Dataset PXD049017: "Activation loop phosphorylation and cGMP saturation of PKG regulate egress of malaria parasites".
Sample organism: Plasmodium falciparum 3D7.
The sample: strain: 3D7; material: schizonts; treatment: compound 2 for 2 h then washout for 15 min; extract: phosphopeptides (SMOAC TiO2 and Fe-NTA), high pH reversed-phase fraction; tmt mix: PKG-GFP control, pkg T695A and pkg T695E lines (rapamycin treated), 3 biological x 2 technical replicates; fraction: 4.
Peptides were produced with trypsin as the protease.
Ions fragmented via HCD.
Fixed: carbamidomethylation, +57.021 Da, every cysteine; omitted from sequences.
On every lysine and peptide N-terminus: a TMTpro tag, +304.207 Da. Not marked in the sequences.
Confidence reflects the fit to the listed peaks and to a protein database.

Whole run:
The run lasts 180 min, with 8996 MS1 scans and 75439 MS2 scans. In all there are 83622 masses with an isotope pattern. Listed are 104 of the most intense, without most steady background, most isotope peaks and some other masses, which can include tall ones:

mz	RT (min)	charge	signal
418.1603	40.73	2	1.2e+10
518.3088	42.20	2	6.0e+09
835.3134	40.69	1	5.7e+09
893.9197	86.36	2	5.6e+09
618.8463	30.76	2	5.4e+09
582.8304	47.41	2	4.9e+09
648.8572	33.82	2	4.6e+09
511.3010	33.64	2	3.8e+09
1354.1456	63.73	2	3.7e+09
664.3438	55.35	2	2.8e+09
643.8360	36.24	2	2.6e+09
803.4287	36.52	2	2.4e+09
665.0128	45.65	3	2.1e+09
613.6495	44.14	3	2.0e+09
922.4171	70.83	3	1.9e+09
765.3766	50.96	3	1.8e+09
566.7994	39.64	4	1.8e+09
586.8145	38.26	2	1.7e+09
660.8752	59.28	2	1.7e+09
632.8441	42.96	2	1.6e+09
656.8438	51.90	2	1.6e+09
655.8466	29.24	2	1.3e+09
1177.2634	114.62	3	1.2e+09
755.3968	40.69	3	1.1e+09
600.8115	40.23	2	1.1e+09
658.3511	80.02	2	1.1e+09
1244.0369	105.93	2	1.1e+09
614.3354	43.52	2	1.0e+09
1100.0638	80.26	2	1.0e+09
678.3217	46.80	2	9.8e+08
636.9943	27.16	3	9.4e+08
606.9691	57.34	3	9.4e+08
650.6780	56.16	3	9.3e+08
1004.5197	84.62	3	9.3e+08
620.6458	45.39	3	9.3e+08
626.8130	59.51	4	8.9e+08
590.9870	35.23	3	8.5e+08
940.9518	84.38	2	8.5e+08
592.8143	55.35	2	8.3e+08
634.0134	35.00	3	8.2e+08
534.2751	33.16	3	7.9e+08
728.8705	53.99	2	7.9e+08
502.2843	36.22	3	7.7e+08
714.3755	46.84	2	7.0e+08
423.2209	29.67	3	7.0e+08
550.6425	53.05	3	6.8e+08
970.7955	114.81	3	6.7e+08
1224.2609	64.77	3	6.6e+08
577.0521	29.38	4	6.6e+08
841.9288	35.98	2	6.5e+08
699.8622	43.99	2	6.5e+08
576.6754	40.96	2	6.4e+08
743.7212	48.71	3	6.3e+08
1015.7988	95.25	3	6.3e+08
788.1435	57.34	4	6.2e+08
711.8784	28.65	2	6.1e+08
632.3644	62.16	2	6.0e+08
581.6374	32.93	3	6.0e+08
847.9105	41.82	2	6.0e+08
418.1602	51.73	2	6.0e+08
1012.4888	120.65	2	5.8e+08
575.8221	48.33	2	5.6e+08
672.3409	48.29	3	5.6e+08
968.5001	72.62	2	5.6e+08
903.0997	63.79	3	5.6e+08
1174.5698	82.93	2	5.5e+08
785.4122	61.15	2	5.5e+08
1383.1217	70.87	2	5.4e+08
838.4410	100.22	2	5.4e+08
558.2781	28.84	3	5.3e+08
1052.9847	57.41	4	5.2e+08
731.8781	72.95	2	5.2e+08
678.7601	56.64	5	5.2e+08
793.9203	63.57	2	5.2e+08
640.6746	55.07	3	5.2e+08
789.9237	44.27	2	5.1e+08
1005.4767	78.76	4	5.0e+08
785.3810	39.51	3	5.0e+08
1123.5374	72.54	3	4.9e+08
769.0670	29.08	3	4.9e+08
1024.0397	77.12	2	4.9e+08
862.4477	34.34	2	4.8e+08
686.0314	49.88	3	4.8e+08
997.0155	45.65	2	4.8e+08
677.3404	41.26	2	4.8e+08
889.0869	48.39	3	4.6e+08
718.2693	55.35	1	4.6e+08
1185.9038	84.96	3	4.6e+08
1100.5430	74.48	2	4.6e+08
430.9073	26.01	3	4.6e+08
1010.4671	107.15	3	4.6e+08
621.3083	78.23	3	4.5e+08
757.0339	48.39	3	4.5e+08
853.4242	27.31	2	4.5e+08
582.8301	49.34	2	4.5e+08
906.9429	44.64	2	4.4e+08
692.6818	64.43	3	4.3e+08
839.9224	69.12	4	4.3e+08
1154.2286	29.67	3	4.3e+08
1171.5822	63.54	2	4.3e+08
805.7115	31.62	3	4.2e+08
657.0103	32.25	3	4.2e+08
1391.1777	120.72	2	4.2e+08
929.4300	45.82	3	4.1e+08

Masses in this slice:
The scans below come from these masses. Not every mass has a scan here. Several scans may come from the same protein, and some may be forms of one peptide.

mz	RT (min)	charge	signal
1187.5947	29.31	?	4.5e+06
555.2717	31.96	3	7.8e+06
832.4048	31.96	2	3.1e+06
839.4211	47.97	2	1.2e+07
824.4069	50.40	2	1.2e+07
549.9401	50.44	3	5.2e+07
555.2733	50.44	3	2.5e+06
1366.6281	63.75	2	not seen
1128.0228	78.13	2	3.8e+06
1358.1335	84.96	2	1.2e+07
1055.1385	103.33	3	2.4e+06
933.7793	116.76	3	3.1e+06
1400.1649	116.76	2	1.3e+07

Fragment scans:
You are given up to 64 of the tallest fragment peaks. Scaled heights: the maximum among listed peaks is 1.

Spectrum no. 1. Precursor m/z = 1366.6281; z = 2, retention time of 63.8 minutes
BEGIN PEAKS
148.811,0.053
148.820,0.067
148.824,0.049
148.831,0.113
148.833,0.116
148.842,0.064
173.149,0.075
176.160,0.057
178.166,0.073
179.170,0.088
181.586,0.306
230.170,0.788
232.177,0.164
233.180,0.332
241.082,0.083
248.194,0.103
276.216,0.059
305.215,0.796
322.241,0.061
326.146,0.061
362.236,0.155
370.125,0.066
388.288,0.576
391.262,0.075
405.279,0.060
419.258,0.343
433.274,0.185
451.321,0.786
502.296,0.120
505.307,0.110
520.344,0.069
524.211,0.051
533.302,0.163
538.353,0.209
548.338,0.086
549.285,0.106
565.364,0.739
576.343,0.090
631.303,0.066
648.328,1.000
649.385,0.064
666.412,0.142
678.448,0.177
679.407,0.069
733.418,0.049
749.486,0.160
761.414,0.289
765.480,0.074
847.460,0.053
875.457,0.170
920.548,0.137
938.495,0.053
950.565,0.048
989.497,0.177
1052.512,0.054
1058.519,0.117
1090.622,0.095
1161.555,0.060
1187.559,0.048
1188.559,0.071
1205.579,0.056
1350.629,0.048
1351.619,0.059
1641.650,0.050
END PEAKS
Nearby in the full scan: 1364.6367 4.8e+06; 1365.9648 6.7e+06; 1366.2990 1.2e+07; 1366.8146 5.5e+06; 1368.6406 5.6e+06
Peak annotations:
648.328  b3
305.215  intact tag
451.321  y1
565.364  y2
419.258  b1
761.414  b4
989.497  b6
678.448  y3
875.457  b5
533.302  b2
749.486  y4
920.548  y6
1058.519  b7-H2O
505.307  a2
548.338  y2-NH3
391.262  a1
1188.559  b8-H2O isotope
631.303  b3-NH3
1351.619  b9-NH3
1205.579  b8
847.460  a5
733.418  a4
1350.629  b9-H2O
1187.559  b8-H2O
Proposed sequence: NNDINNSEYES[Phospho]M[Oxidation]GNAINK picked at isotope +1 0.70; or NNDINNS[Phospho]EYESM[Oxidation]GNAINK picked at isotope +1 0.25; or NNDINNSEY[Phospho]ESM[Oxidation]GNAINK picked at isotope +1 0.05
From: Uncharacterized protein (PF3D7_1457900, Q8IKQ1)

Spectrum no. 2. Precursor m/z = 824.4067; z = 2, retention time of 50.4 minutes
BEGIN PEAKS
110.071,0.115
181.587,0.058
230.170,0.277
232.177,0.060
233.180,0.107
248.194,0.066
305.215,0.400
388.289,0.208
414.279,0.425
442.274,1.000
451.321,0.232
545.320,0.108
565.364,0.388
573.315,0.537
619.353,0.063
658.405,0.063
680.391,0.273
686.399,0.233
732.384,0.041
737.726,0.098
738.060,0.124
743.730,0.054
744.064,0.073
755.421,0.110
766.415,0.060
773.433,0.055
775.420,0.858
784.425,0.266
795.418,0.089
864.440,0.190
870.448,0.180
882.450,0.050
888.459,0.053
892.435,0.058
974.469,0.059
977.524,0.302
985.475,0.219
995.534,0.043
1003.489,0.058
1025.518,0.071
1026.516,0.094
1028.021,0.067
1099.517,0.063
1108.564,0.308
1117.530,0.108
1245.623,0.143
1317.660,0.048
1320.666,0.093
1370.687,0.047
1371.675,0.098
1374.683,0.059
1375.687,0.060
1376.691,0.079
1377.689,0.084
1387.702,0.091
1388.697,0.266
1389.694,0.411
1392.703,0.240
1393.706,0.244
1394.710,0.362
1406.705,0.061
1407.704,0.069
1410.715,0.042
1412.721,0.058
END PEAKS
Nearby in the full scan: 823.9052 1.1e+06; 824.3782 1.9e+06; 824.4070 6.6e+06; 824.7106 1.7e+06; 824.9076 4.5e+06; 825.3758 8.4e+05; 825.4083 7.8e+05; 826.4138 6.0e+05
Peak annotations:
442.274  b1
775.420  parent-H3PO4^2+
573.315  b2
414.279  a1
305.215  intact tag
565.364  y2
1108.564  y7-H3PO4
977.524  y6-H3PO4
680.391  y3
686.399  b3
451.321  y1
985.475  b6-H3PO4
864.440  y5-H3PO4
870.448  b5-H3PO4
110.071  imm. H
755.421  b4-H3PO4
545.320  a2
795.418  y4
658.405  a3
1099.517  b7-H3PO4
Proposed sequence: HMLS[Phospho]DDNK 0.99
From: Uncharacterized protein (PF3D7_1457900, Q8IKQ1)

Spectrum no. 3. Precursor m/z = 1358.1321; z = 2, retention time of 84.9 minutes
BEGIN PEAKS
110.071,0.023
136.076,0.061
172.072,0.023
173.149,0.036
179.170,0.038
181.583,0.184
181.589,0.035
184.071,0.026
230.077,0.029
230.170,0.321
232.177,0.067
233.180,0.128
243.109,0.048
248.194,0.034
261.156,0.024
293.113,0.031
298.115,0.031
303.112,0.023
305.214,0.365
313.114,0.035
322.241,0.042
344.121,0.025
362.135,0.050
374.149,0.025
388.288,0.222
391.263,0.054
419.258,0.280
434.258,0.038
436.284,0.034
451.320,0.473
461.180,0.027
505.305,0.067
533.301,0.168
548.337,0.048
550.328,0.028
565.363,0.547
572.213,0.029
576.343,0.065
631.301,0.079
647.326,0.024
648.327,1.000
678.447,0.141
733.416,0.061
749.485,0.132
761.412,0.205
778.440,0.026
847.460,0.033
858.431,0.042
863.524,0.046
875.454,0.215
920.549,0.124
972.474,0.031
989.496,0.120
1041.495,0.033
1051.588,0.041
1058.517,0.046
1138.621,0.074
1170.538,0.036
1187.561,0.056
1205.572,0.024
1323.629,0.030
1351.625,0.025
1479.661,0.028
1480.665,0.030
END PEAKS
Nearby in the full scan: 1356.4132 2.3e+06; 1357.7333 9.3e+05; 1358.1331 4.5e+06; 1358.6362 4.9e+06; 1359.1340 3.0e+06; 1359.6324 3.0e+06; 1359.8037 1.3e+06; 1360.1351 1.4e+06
Peak annotations:
648.327  b3
565.363  y2
451.320  y1
305.214  intact tag
419.258  b1
875.454  b5
761.412  b4
533.301  b2
678.447  y3
749.485  y4
920.549  y6
989.496  b6
631.301  b3-NH3
1138.621  y8
505.305  a2
136.076  imm. Y
733.416  a4
1187.561  b8-H3PO4
391.263  a1
243.109  int(GNA)
548.337  y2-NH3
863.524  y5
1058.517  b7-H3PO4
858.431  b5-NH3
1051.588  y7
847.460  a5
972.474  b6-NH3
293.113  int(EY)
1480.665  b10-H3PO4 isotope
230.077  int(ND)
1479.661  b10-H3PO4
374.149  int(MGNA)
172.072  int(GN)
303.112  int(MGN)
Proposed sequence: NNDINNS[Phospho]EYESMGNAINK 0.85; or NNDINNSEY[Phospho]ESMGNAINK 0.10
From: Uncharacterized protein (PF3D7_1457900, Q8IKQ1)

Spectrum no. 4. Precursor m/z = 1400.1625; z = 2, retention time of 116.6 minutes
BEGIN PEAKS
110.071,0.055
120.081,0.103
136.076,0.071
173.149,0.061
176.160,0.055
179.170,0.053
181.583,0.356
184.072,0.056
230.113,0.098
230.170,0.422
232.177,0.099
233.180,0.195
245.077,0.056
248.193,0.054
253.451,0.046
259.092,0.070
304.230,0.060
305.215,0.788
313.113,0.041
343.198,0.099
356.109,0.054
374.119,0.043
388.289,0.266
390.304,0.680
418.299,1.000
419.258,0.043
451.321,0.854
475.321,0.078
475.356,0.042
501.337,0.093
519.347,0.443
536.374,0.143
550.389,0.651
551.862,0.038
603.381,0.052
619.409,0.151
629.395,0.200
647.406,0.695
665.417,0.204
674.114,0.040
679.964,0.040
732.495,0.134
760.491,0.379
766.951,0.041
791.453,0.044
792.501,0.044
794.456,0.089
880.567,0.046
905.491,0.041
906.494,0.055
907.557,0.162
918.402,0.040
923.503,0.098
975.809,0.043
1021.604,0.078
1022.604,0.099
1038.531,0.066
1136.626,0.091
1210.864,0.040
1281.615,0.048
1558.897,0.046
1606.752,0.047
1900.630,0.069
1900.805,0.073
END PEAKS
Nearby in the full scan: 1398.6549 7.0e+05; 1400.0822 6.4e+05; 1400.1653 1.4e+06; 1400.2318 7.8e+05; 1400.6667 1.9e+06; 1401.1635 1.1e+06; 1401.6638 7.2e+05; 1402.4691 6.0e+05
Peak annotations:
418.299  b1
451.321  y1
305.215  intact tag
647.406  b3
390.304  a1
550.389  y2
519.347  b2
760.491  b4
665.417  y3
629.395  b3-H2O
907.557  b5
619.409  a3
732.495  a4
120.081  imm. F
343.198  int(TQL)
1022.604  b6 isotope
230.113  int(TQ)
923.503  y5
501.337  b2-H2O
1136.626  b7
794.456  y4
1021.604  b6
259.092  int(EE)
1038.531  y6
245.077  int(ED)
356.109  int(EDE-H2O)
1281.615  y8
374.119  int(EDE)
905.491  y5-H2O
Proposed sequence: ITQLFNDT[Phospho]NSNEDEEDVK 0.65; or ITQLFNDTNS[Phospho]NEDEEDVK 0.35
From: Uncharacterized protein (PF3D7_1457900, Q8IKQ1)

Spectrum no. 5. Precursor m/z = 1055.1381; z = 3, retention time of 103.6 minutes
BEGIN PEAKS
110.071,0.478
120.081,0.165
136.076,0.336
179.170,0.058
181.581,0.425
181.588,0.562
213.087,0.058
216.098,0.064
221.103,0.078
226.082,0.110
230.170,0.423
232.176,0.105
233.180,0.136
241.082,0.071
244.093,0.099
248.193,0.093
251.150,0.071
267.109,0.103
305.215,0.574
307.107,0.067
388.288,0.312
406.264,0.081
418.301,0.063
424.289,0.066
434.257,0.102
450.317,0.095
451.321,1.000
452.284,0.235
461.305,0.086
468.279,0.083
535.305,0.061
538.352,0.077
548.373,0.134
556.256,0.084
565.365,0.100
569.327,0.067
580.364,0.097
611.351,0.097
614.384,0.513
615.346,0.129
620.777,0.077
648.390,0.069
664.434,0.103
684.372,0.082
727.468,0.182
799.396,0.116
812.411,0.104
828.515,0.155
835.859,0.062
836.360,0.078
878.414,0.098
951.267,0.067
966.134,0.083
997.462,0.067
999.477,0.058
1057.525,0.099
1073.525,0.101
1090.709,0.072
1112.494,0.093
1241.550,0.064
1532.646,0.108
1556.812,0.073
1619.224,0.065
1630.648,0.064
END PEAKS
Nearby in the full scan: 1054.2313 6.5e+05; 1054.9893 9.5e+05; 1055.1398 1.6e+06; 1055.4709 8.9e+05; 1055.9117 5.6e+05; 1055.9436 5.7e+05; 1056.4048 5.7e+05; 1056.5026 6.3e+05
Peak annotations:
451.321  y1
305.215  intact tag
614.384  y2
110.071  imm. H
136.076  imm. Y
727.468  y3
120.081  imm. F
812.411  b4
1073.525  b6
406.264  b1
569.327  b2
Proposed sequence: TYENFNIS[Phospho]QHDS[Phospho]SGNYDIYK 0.20; or TYENFNIS[Phospho]QHDSS[Phospho]GNYDIYK 0.15; or TYENFNIS[Phospho]QHDSSGNY[Phospho]DIYK 0.15; or TYENFNISQHDS[Phospho]S[Phospho]GNYDIYK 0.15
From: Uncharacterized protein (PF3D7_1457900, Q8IKQ1), if the peptide is right

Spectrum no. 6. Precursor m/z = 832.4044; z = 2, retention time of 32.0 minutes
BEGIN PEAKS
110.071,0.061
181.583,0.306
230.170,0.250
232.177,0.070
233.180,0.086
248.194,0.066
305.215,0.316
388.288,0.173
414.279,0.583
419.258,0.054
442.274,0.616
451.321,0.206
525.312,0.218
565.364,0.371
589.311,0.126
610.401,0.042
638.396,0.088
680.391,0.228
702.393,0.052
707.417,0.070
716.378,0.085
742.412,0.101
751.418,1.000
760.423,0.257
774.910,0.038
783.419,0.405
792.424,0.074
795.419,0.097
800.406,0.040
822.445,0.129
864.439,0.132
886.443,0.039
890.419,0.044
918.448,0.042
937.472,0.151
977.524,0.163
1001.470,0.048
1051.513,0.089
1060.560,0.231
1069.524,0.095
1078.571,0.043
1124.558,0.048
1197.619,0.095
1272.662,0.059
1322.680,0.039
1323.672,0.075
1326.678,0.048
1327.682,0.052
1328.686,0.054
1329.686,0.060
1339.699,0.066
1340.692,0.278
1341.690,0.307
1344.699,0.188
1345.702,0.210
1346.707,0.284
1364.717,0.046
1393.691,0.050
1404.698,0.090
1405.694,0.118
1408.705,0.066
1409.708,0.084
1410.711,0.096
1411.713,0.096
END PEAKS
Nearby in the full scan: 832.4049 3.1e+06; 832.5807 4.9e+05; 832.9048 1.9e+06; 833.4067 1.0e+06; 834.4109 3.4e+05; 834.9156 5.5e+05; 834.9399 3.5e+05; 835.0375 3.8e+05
Compared with scan 2, this peptide measures about 16.00 Da heavier. Recurring here: scan 2's b1, y1, y2, y3 and y4. Moved by the same mass: scan 2's b2 to 589.311, b3 to 702.393.
Peak annotations:
442.274  b1
414.279  a1
783.419  parent-H3PO4^2+
565.364  y2
305.215  intact tag
680.391  y3
525.312  b2-CH4SO
451.321  y1
977.524  y6-H3PO4
864.439  y5-H3PO4
589.311  b2
795.419  y4
638.396  b3-CH4SO
110.071  imm. H
702.393  b3
1001.470  b6-H3PO4
1124.558  y7-H3PO4
800.406  parent-CH4SO^2+
886.443  b5-H3PO4
Proposed sequence: HM[Oxidation]LS[Phospho]DDNK 0.99
From: Uncharacterized protein (PF3D7_1457900, Q8IKQ1)

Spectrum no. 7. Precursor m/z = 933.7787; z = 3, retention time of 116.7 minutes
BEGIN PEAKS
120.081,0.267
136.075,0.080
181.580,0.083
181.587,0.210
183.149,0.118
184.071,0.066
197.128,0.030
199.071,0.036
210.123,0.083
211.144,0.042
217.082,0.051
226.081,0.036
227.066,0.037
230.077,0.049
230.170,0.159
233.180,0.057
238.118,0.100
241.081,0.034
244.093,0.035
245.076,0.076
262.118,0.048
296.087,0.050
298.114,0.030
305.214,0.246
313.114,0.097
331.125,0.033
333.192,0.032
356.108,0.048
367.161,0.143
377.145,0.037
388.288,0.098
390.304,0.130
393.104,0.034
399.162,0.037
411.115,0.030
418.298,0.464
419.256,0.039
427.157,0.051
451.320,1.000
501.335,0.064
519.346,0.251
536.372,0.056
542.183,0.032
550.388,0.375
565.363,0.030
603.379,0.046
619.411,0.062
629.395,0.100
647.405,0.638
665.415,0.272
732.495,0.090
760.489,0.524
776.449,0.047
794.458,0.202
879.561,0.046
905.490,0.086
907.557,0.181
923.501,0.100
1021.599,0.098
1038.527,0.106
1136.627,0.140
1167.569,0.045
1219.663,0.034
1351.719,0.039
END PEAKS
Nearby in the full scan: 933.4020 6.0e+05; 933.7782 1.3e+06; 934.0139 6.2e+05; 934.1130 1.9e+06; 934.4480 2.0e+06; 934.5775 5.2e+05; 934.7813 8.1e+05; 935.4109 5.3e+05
Peak annotations:
451.320  y1
647.405  b3
760.489  b4
418.298  b1
550.388  y2
665.415  y3
120.081  imm. F
519.346  b2
305.214  intact tag
794.458  y4
907.557  b5
1136.627  b7
390.304  a1
1038.527  y6
923.501  y5
629.395  b3-H2O
1021.599  b6
313.114  int(NDT-H2O)
732.495  a4
905.490  y5-H2O
245.076  int(ED)
501.335  b2-H2O
619.411  a3
217.082  int(DT)
230.077  int(ND)
262.118  int(FN)
776.449  y4-H2O
879.561  a5
1167.569  y7
1351.719  b9
227.066  int(ED-H2O)
377.145  int(FND)
226.081  int(NE-H2O)
199.071  int(DT-H2O)
244.093  int(NE)
1219.663  b8-H2O
331.125  int(NDT)
Proposed sequence: ITQLFNDTNS[Phospho]NEDEEDVK 0.85; or ITQLFNDT[Phospho]NSNEDEEDVK 0.10
From: Uncharacterized protein (PF3D7_1457900, Q8IKQ1)

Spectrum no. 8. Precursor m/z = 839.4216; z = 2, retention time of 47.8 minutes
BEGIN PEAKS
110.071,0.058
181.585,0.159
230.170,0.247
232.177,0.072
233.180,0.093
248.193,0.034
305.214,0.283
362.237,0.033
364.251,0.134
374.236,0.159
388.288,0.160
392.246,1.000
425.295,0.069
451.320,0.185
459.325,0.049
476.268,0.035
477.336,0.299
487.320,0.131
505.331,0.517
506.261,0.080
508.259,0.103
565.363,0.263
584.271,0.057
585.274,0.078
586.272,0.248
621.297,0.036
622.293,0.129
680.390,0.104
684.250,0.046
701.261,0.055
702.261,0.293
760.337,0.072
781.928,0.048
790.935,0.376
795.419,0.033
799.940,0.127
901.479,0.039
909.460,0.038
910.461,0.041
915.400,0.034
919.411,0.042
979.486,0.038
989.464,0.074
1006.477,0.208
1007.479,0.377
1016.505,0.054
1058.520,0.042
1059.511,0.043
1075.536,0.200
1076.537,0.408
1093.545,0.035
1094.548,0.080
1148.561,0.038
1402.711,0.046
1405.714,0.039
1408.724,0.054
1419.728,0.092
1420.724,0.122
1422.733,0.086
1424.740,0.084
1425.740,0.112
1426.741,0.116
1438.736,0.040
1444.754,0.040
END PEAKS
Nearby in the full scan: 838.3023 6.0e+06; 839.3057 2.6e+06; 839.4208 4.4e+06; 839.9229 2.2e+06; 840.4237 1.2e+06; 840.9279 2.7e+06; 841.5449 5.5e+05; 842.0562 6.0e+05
Peak annotations:
392.246  b1
505.331  b2
477.336  a2
305.214  intact tag
565.363  y2
1075.536  y7-H3PO4
451.320  y1
364.251  a1
487.320  b2-H2O
680.390  y3
910.461  y5 isotope
909.460  y5
795.419  y4
Proposed sequence: SIPS[Phospho]NDDNK 0.99
From: Uncharacterized protein (PF3D7_1457900, Q8IKQ1)

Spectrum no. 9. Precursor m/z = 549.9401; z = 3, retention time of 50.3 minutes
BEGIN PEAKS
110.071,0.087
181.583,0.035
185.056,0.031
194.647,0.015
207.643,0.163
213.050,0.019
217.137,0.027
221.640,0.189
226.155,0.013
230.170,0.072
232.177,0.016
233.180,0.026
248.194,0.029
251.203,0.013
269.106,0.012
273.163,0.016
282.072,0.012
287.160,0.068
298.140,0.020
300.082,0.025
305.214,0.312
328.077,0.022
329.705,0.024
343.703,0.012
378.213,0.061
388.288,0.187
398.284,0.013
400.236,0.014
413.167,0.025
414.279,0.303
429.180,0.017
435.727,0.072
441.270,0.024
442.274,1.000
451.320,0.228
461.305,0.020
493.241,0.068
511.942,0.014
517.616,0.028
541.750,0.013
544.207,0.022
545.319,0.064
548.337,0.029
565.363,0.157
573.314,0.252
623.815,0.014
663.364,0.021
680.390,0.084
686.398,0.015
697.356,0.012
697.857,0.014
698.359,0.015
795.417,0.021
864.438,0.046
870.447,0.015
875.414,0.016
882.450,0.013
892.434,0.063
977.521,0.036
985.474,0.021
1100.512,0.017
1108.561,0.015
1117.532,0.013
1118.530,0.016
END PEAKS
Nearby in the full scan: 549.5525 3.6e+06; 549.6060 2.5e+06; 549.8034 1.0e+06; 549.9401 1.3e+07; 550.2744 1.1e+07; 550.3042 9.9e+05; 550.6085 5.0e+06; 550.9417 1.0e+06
Same neutral mass as scan 2, in a different charge state and at about the same time. Shared peaks include that scan's b1, b2, b3, y1, y2, y3 and y4.
Peak annotations:
442.274  b1
305.214  intact tag
414.279  a1
573.314  b2
451.320  y1
221.640  b1^2+
565.363  y2
110.071  imm. H
680.390  y3
435.727  b5-H3PO4^2+
493.241  b6-H3PO4^2+
287.160  b2^2+
545.319  a2
378.213  b4-H3PO4^2+
864.438  y5-H3PO4
977.521  y6-H3PO4
548.337  y2-NH3
985.474  b6-H3PO4
663.364  y3-NH3
795.417  y4
1108.561  y7-H3PO4
686.398  b3
870.447  b5-H3PO4
343.703  b3^2+
Proposed sequence: HMLS[Phospho]DDNK 0.99
From: Uncharacterized protein (PF3D7_1457900, Q8IKQ1)

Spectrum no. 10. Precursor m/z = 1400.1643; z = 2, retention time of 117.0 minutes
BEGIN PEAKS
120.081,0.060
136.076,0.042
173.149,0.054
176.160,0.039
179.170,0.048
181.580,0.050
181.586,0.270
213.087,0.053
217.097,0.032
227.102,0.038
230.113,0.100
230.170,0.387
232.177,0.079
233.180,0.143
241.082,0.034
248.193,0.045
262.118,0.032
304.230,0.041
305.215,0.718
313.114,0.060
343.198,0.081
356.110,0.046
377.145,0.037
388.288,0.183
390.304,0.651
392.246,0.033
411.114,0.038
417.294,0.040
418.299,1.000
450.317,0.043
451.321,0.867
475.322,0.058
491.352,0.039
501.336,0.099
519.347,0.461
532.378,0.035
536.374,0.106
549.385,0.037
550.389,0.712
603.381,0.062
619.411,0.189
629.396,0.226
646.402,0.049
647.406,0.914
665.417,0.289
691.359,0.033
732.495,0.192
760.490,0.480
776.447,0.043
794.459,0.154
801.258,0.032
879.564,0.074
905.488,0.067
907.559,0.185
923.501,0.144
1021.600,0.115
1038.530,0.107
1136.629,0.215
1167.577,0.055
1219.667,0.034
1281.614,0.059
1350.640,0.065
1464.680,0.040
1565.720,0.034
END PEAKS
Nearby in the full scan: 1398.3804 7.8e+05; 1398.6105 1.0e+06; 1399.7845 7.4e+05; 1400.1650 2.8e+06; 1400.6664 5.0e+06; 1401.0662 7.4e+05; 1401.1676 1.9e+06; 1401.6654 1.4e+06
Same neutral mass as scan 7, in a different charge state and at about the same time. Recurring here: scan 7's b7, y1, y2, y3, y4, y5, y6 and y7.
Peak annotations:
418.299  b1
647.406  b3
451.321  y1
305.215  intact tag
550.389  y2
390.304  a1
760.490  b4
519.347  b2
665.417  y3
629.396  b3-H2O
1136.629  b7
732.495  a4
619.411  a3
907.559  b5
794.459  y4
923.501  y5
1021.600  b6
1038.530  y6
230.113  int(TQ)
501.336  b2-H2O
343.198  int(TQL)
879.564  a5
905.488  y5-H2O
1350.640  y9-H3PO4
120.081  imm. F
1281.614  y8
1167.577  y7
776.447  y4-H2O
1464.680  y10-H3PO4
491.352  a2
377.145  int(FND)
532.378  y2-H2O
1219.667  b8-H2O
1565.720  y11-H3PO4
262.118  int(FN)
Proposed sequence: ITQLFNDTNS[Phospho]NEDEEDVK 0.95
From: Uncharacterized protein (PF3D7_1457900, Q8IKQ1)

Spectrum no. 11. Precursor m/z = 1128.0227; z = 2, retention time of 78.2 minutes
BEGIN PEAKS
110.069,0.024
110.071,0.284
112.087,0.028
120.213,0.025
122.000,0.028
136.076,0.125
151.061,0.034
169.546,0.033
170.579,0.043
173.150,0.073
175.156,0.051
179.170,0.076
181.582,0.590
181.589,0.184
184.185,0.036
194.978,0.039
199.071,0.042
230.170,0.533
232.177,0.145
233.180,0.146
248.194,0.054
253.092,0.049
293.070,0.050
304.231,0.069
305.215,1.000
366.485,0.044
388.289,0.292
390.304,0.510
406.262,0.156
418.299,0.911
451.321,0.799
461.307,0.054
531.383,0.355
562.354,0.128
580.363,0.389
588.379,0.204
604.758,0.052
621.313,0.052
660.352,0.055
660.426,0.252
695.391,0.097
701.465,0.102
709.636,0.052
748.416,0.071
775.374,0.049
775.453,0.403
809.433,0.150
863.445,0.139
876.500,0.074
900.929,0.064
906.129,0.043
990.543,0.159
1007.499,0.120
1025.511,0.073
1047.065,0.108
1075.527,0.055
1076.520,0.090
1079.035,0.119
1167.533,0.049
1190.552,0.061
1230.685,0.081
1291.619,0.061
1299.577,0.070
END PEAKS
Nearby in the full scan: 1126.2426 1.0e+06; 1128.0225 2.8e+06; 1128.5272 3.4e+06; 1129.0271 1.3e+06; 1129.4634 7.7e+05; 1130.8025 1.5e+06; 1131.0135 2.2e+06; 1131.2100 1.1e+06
Peak annotations:
305.215  intact tag
418.299  b1
451.321  y1
390.304  a1
775.453  b4
580.363  y2
531.383  b2
660.426  b3
990.543  b6
809.433  y4
562.354  y2-H2O
1007.499  y6-H3PO4
1079.035  parent-H3PO4^2+
695.391  y3
876.500  b5
1167.533  y7-H3PO4
Proposed sequence: ILEDTNCS[Phospho]ENDEK 0.98
From: Uncharacterized protein (PF3D7_1457900, Q8IKQ1)

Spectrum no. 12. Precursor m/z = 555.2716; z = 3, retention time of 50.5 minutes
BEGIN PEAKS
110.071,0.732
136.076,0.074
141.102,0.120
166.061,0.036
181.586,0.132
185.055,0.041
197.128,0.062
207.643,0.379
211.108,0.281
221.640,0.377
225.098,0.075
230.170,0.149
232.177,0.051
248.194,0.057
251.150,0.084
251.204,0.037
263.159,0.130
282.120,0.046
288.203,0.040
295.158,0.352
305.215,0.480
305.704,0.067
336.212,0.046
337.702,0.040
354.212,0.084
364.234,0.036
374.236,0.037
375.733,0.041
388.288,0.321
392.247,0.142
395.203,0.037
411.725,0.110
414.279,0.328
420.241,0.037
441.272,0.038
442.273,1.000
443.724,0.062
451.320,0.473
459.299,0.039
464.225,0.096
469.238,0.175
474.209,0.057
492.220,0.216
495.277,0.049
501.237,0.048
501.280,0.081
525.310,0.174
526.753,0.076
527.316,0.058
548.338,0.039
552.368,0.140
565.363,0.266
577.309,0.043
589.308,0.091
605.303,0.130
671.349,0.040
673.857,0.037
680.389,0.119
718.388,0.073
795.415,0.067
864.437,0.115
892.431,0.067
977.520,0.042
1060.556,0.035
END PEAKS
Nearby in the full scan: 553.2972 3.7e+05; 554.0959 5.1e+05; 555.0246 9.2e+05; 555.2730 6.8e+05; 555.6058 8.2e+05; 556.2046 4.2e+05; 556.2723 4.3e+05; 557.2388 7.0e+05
The same neutral mass as scan 6, in a different charge state, but 19 min later. Shared peaks include scan 6's b1, b2, y1, y2, y3 and y4.
Peak annotations:
442.273  b1
110.071  imm. H
305.215  intact tag
451.320  y1
221.640  b1^2+
295.158  b2^2+
414.279  a1
565.363  y2
525.310  b2-CH4SO
680.389  y3
864.437  y5-H3PO4
589.308  b2
795.415  y4
443.724  b5-H3PO4^2+
501.237  b6-H3PO4^2+
977.520  y6-H3PO4
548.338  y2-NH3
Proposed sequence: HM[Oxidation]LS[Phospho]DDNK 0.99
From: Uncharacterized protein (PF3D7_1457900, Q8IKQ1)

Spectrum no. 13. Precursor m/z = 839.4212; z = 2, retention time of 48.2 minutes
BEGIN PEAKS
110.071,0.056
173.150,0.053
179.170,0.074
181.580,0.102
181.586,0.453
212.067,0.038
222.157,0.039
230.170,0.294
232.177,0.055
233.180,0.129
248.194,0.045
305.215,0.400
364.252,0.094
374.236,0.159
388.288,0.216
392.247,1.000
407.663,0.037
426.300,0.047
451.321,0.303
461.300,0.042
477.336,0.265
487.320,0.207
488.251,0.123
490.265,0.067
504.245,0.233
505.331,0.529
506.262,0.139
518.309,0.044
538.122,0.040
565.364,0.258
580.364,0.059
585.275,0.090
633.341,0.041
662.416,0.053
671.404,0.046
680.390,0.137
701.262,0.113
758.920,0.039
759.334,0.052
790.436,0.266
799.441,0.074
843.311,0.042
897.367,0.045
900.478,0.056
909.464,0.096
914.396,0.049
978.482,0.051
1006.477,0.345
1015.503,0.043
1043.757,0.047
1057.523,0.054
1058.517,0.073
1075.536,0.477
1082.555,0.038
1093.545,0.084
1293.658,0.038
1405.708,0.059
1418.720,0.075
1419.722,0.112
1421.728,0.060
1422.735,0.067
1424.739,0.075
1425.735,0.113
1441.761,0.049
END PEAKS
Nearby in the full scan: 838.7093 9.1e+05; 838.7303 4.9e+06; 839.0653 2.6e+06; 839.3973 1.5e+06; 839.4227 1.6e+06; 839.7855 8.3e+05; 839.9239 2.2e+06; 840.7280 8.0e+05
The same precursor as scan 8 and at about the same time. Recurring here: scan 8's b1, b2, y1, y2, y3 and y5.
Peak annotations:
392.247  b1
505.331  b2
1075.536  y7-H3PO4
305.215  intact tag
451.321  y1
790.436  parent-H3PO4^2+
477.336  a2
565.364  y2
487.320  b2-H2O
680.390  y3
909.464  y5
364.252  a1
900.478  b6-H3PO4
978.482  y6-H3PO4
671.404  b4-H3PO4
1015.503  b7-H3PO4
Proposed sequence: SIPS[Phospho]NDDNK 0.99
From: Uncharacterized protein (PF3D7_1457900, Q8IKQ1)

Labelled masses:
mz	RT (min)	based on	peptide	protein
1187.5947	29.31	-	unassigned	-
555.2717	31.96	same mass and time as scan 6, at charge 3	HM[Oxidation]LS[Phospho]DDNK	Uncharacterized protein (Q8IKQ1)
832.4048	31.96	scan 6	HM[Oxidation]LS[Phospho]DDNK	Uncharacterized protein (Q8IKQ1)
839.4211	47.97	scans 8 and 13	SIPS[Phospho]NDDNK	Uncharacterized protein (Q8IKQ1)
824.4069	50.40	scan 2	HMLS[Phospho]DDNK	Uncharacterized protein (Q8IKQ1)
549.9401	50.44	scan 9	HMLS[Phospho]DDNK	Uncharacterized protein (Q8IKQ1)
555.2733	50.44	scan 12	HM[Oxidation]LS[Phospho]DDNK	Uncharacterized protein (Q8IKQ1)
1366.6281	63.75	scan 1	NNDINNSEYES[Phospho]M[Oxidation]GNAINK picked at isotope +1 (site uncertain)	Uncharacterized protein (Q8IKQ1)
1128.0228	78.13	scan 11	ILEDTNCS[Phospho]ENDEK	Uncharacterized protein (Q8IKQ1)
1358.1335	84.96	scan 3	NNDINNS[Phospho]EYESMGNAINK (site uncertain)	Uncharacterized protein (Q8IKQ1)
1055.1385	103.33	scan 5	TYENFNIS[Phospho]QHDS[Phospho]SGNYDIYK (only a guess)	Uncharacterized protein (Q8IKQ1), if the peptide is right
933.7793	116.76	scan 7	ITQLFNDTNS[Phospho]NEDEEDVK (site uncertain)	Uncharacterized protein (Q8IKQ1)
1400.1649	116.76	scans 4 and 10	ITQLFNDTNS[Phospho]NEDEEDVK	Uncharacterized protein (Q8IKQ1)

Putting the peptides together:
- Scans 1, 2, 3, 4, 6, 7, 8, 9, 10, 11, 12 and 13: 5 peptides of Uncharacterized protein (PF3D7_1457900, Q8IKQ1). These scans cover residues 202-210, 824-841, 2647-2664, 2819-2831 and 3261-3268 of its 3455 residues. Scan 5 may belong here too.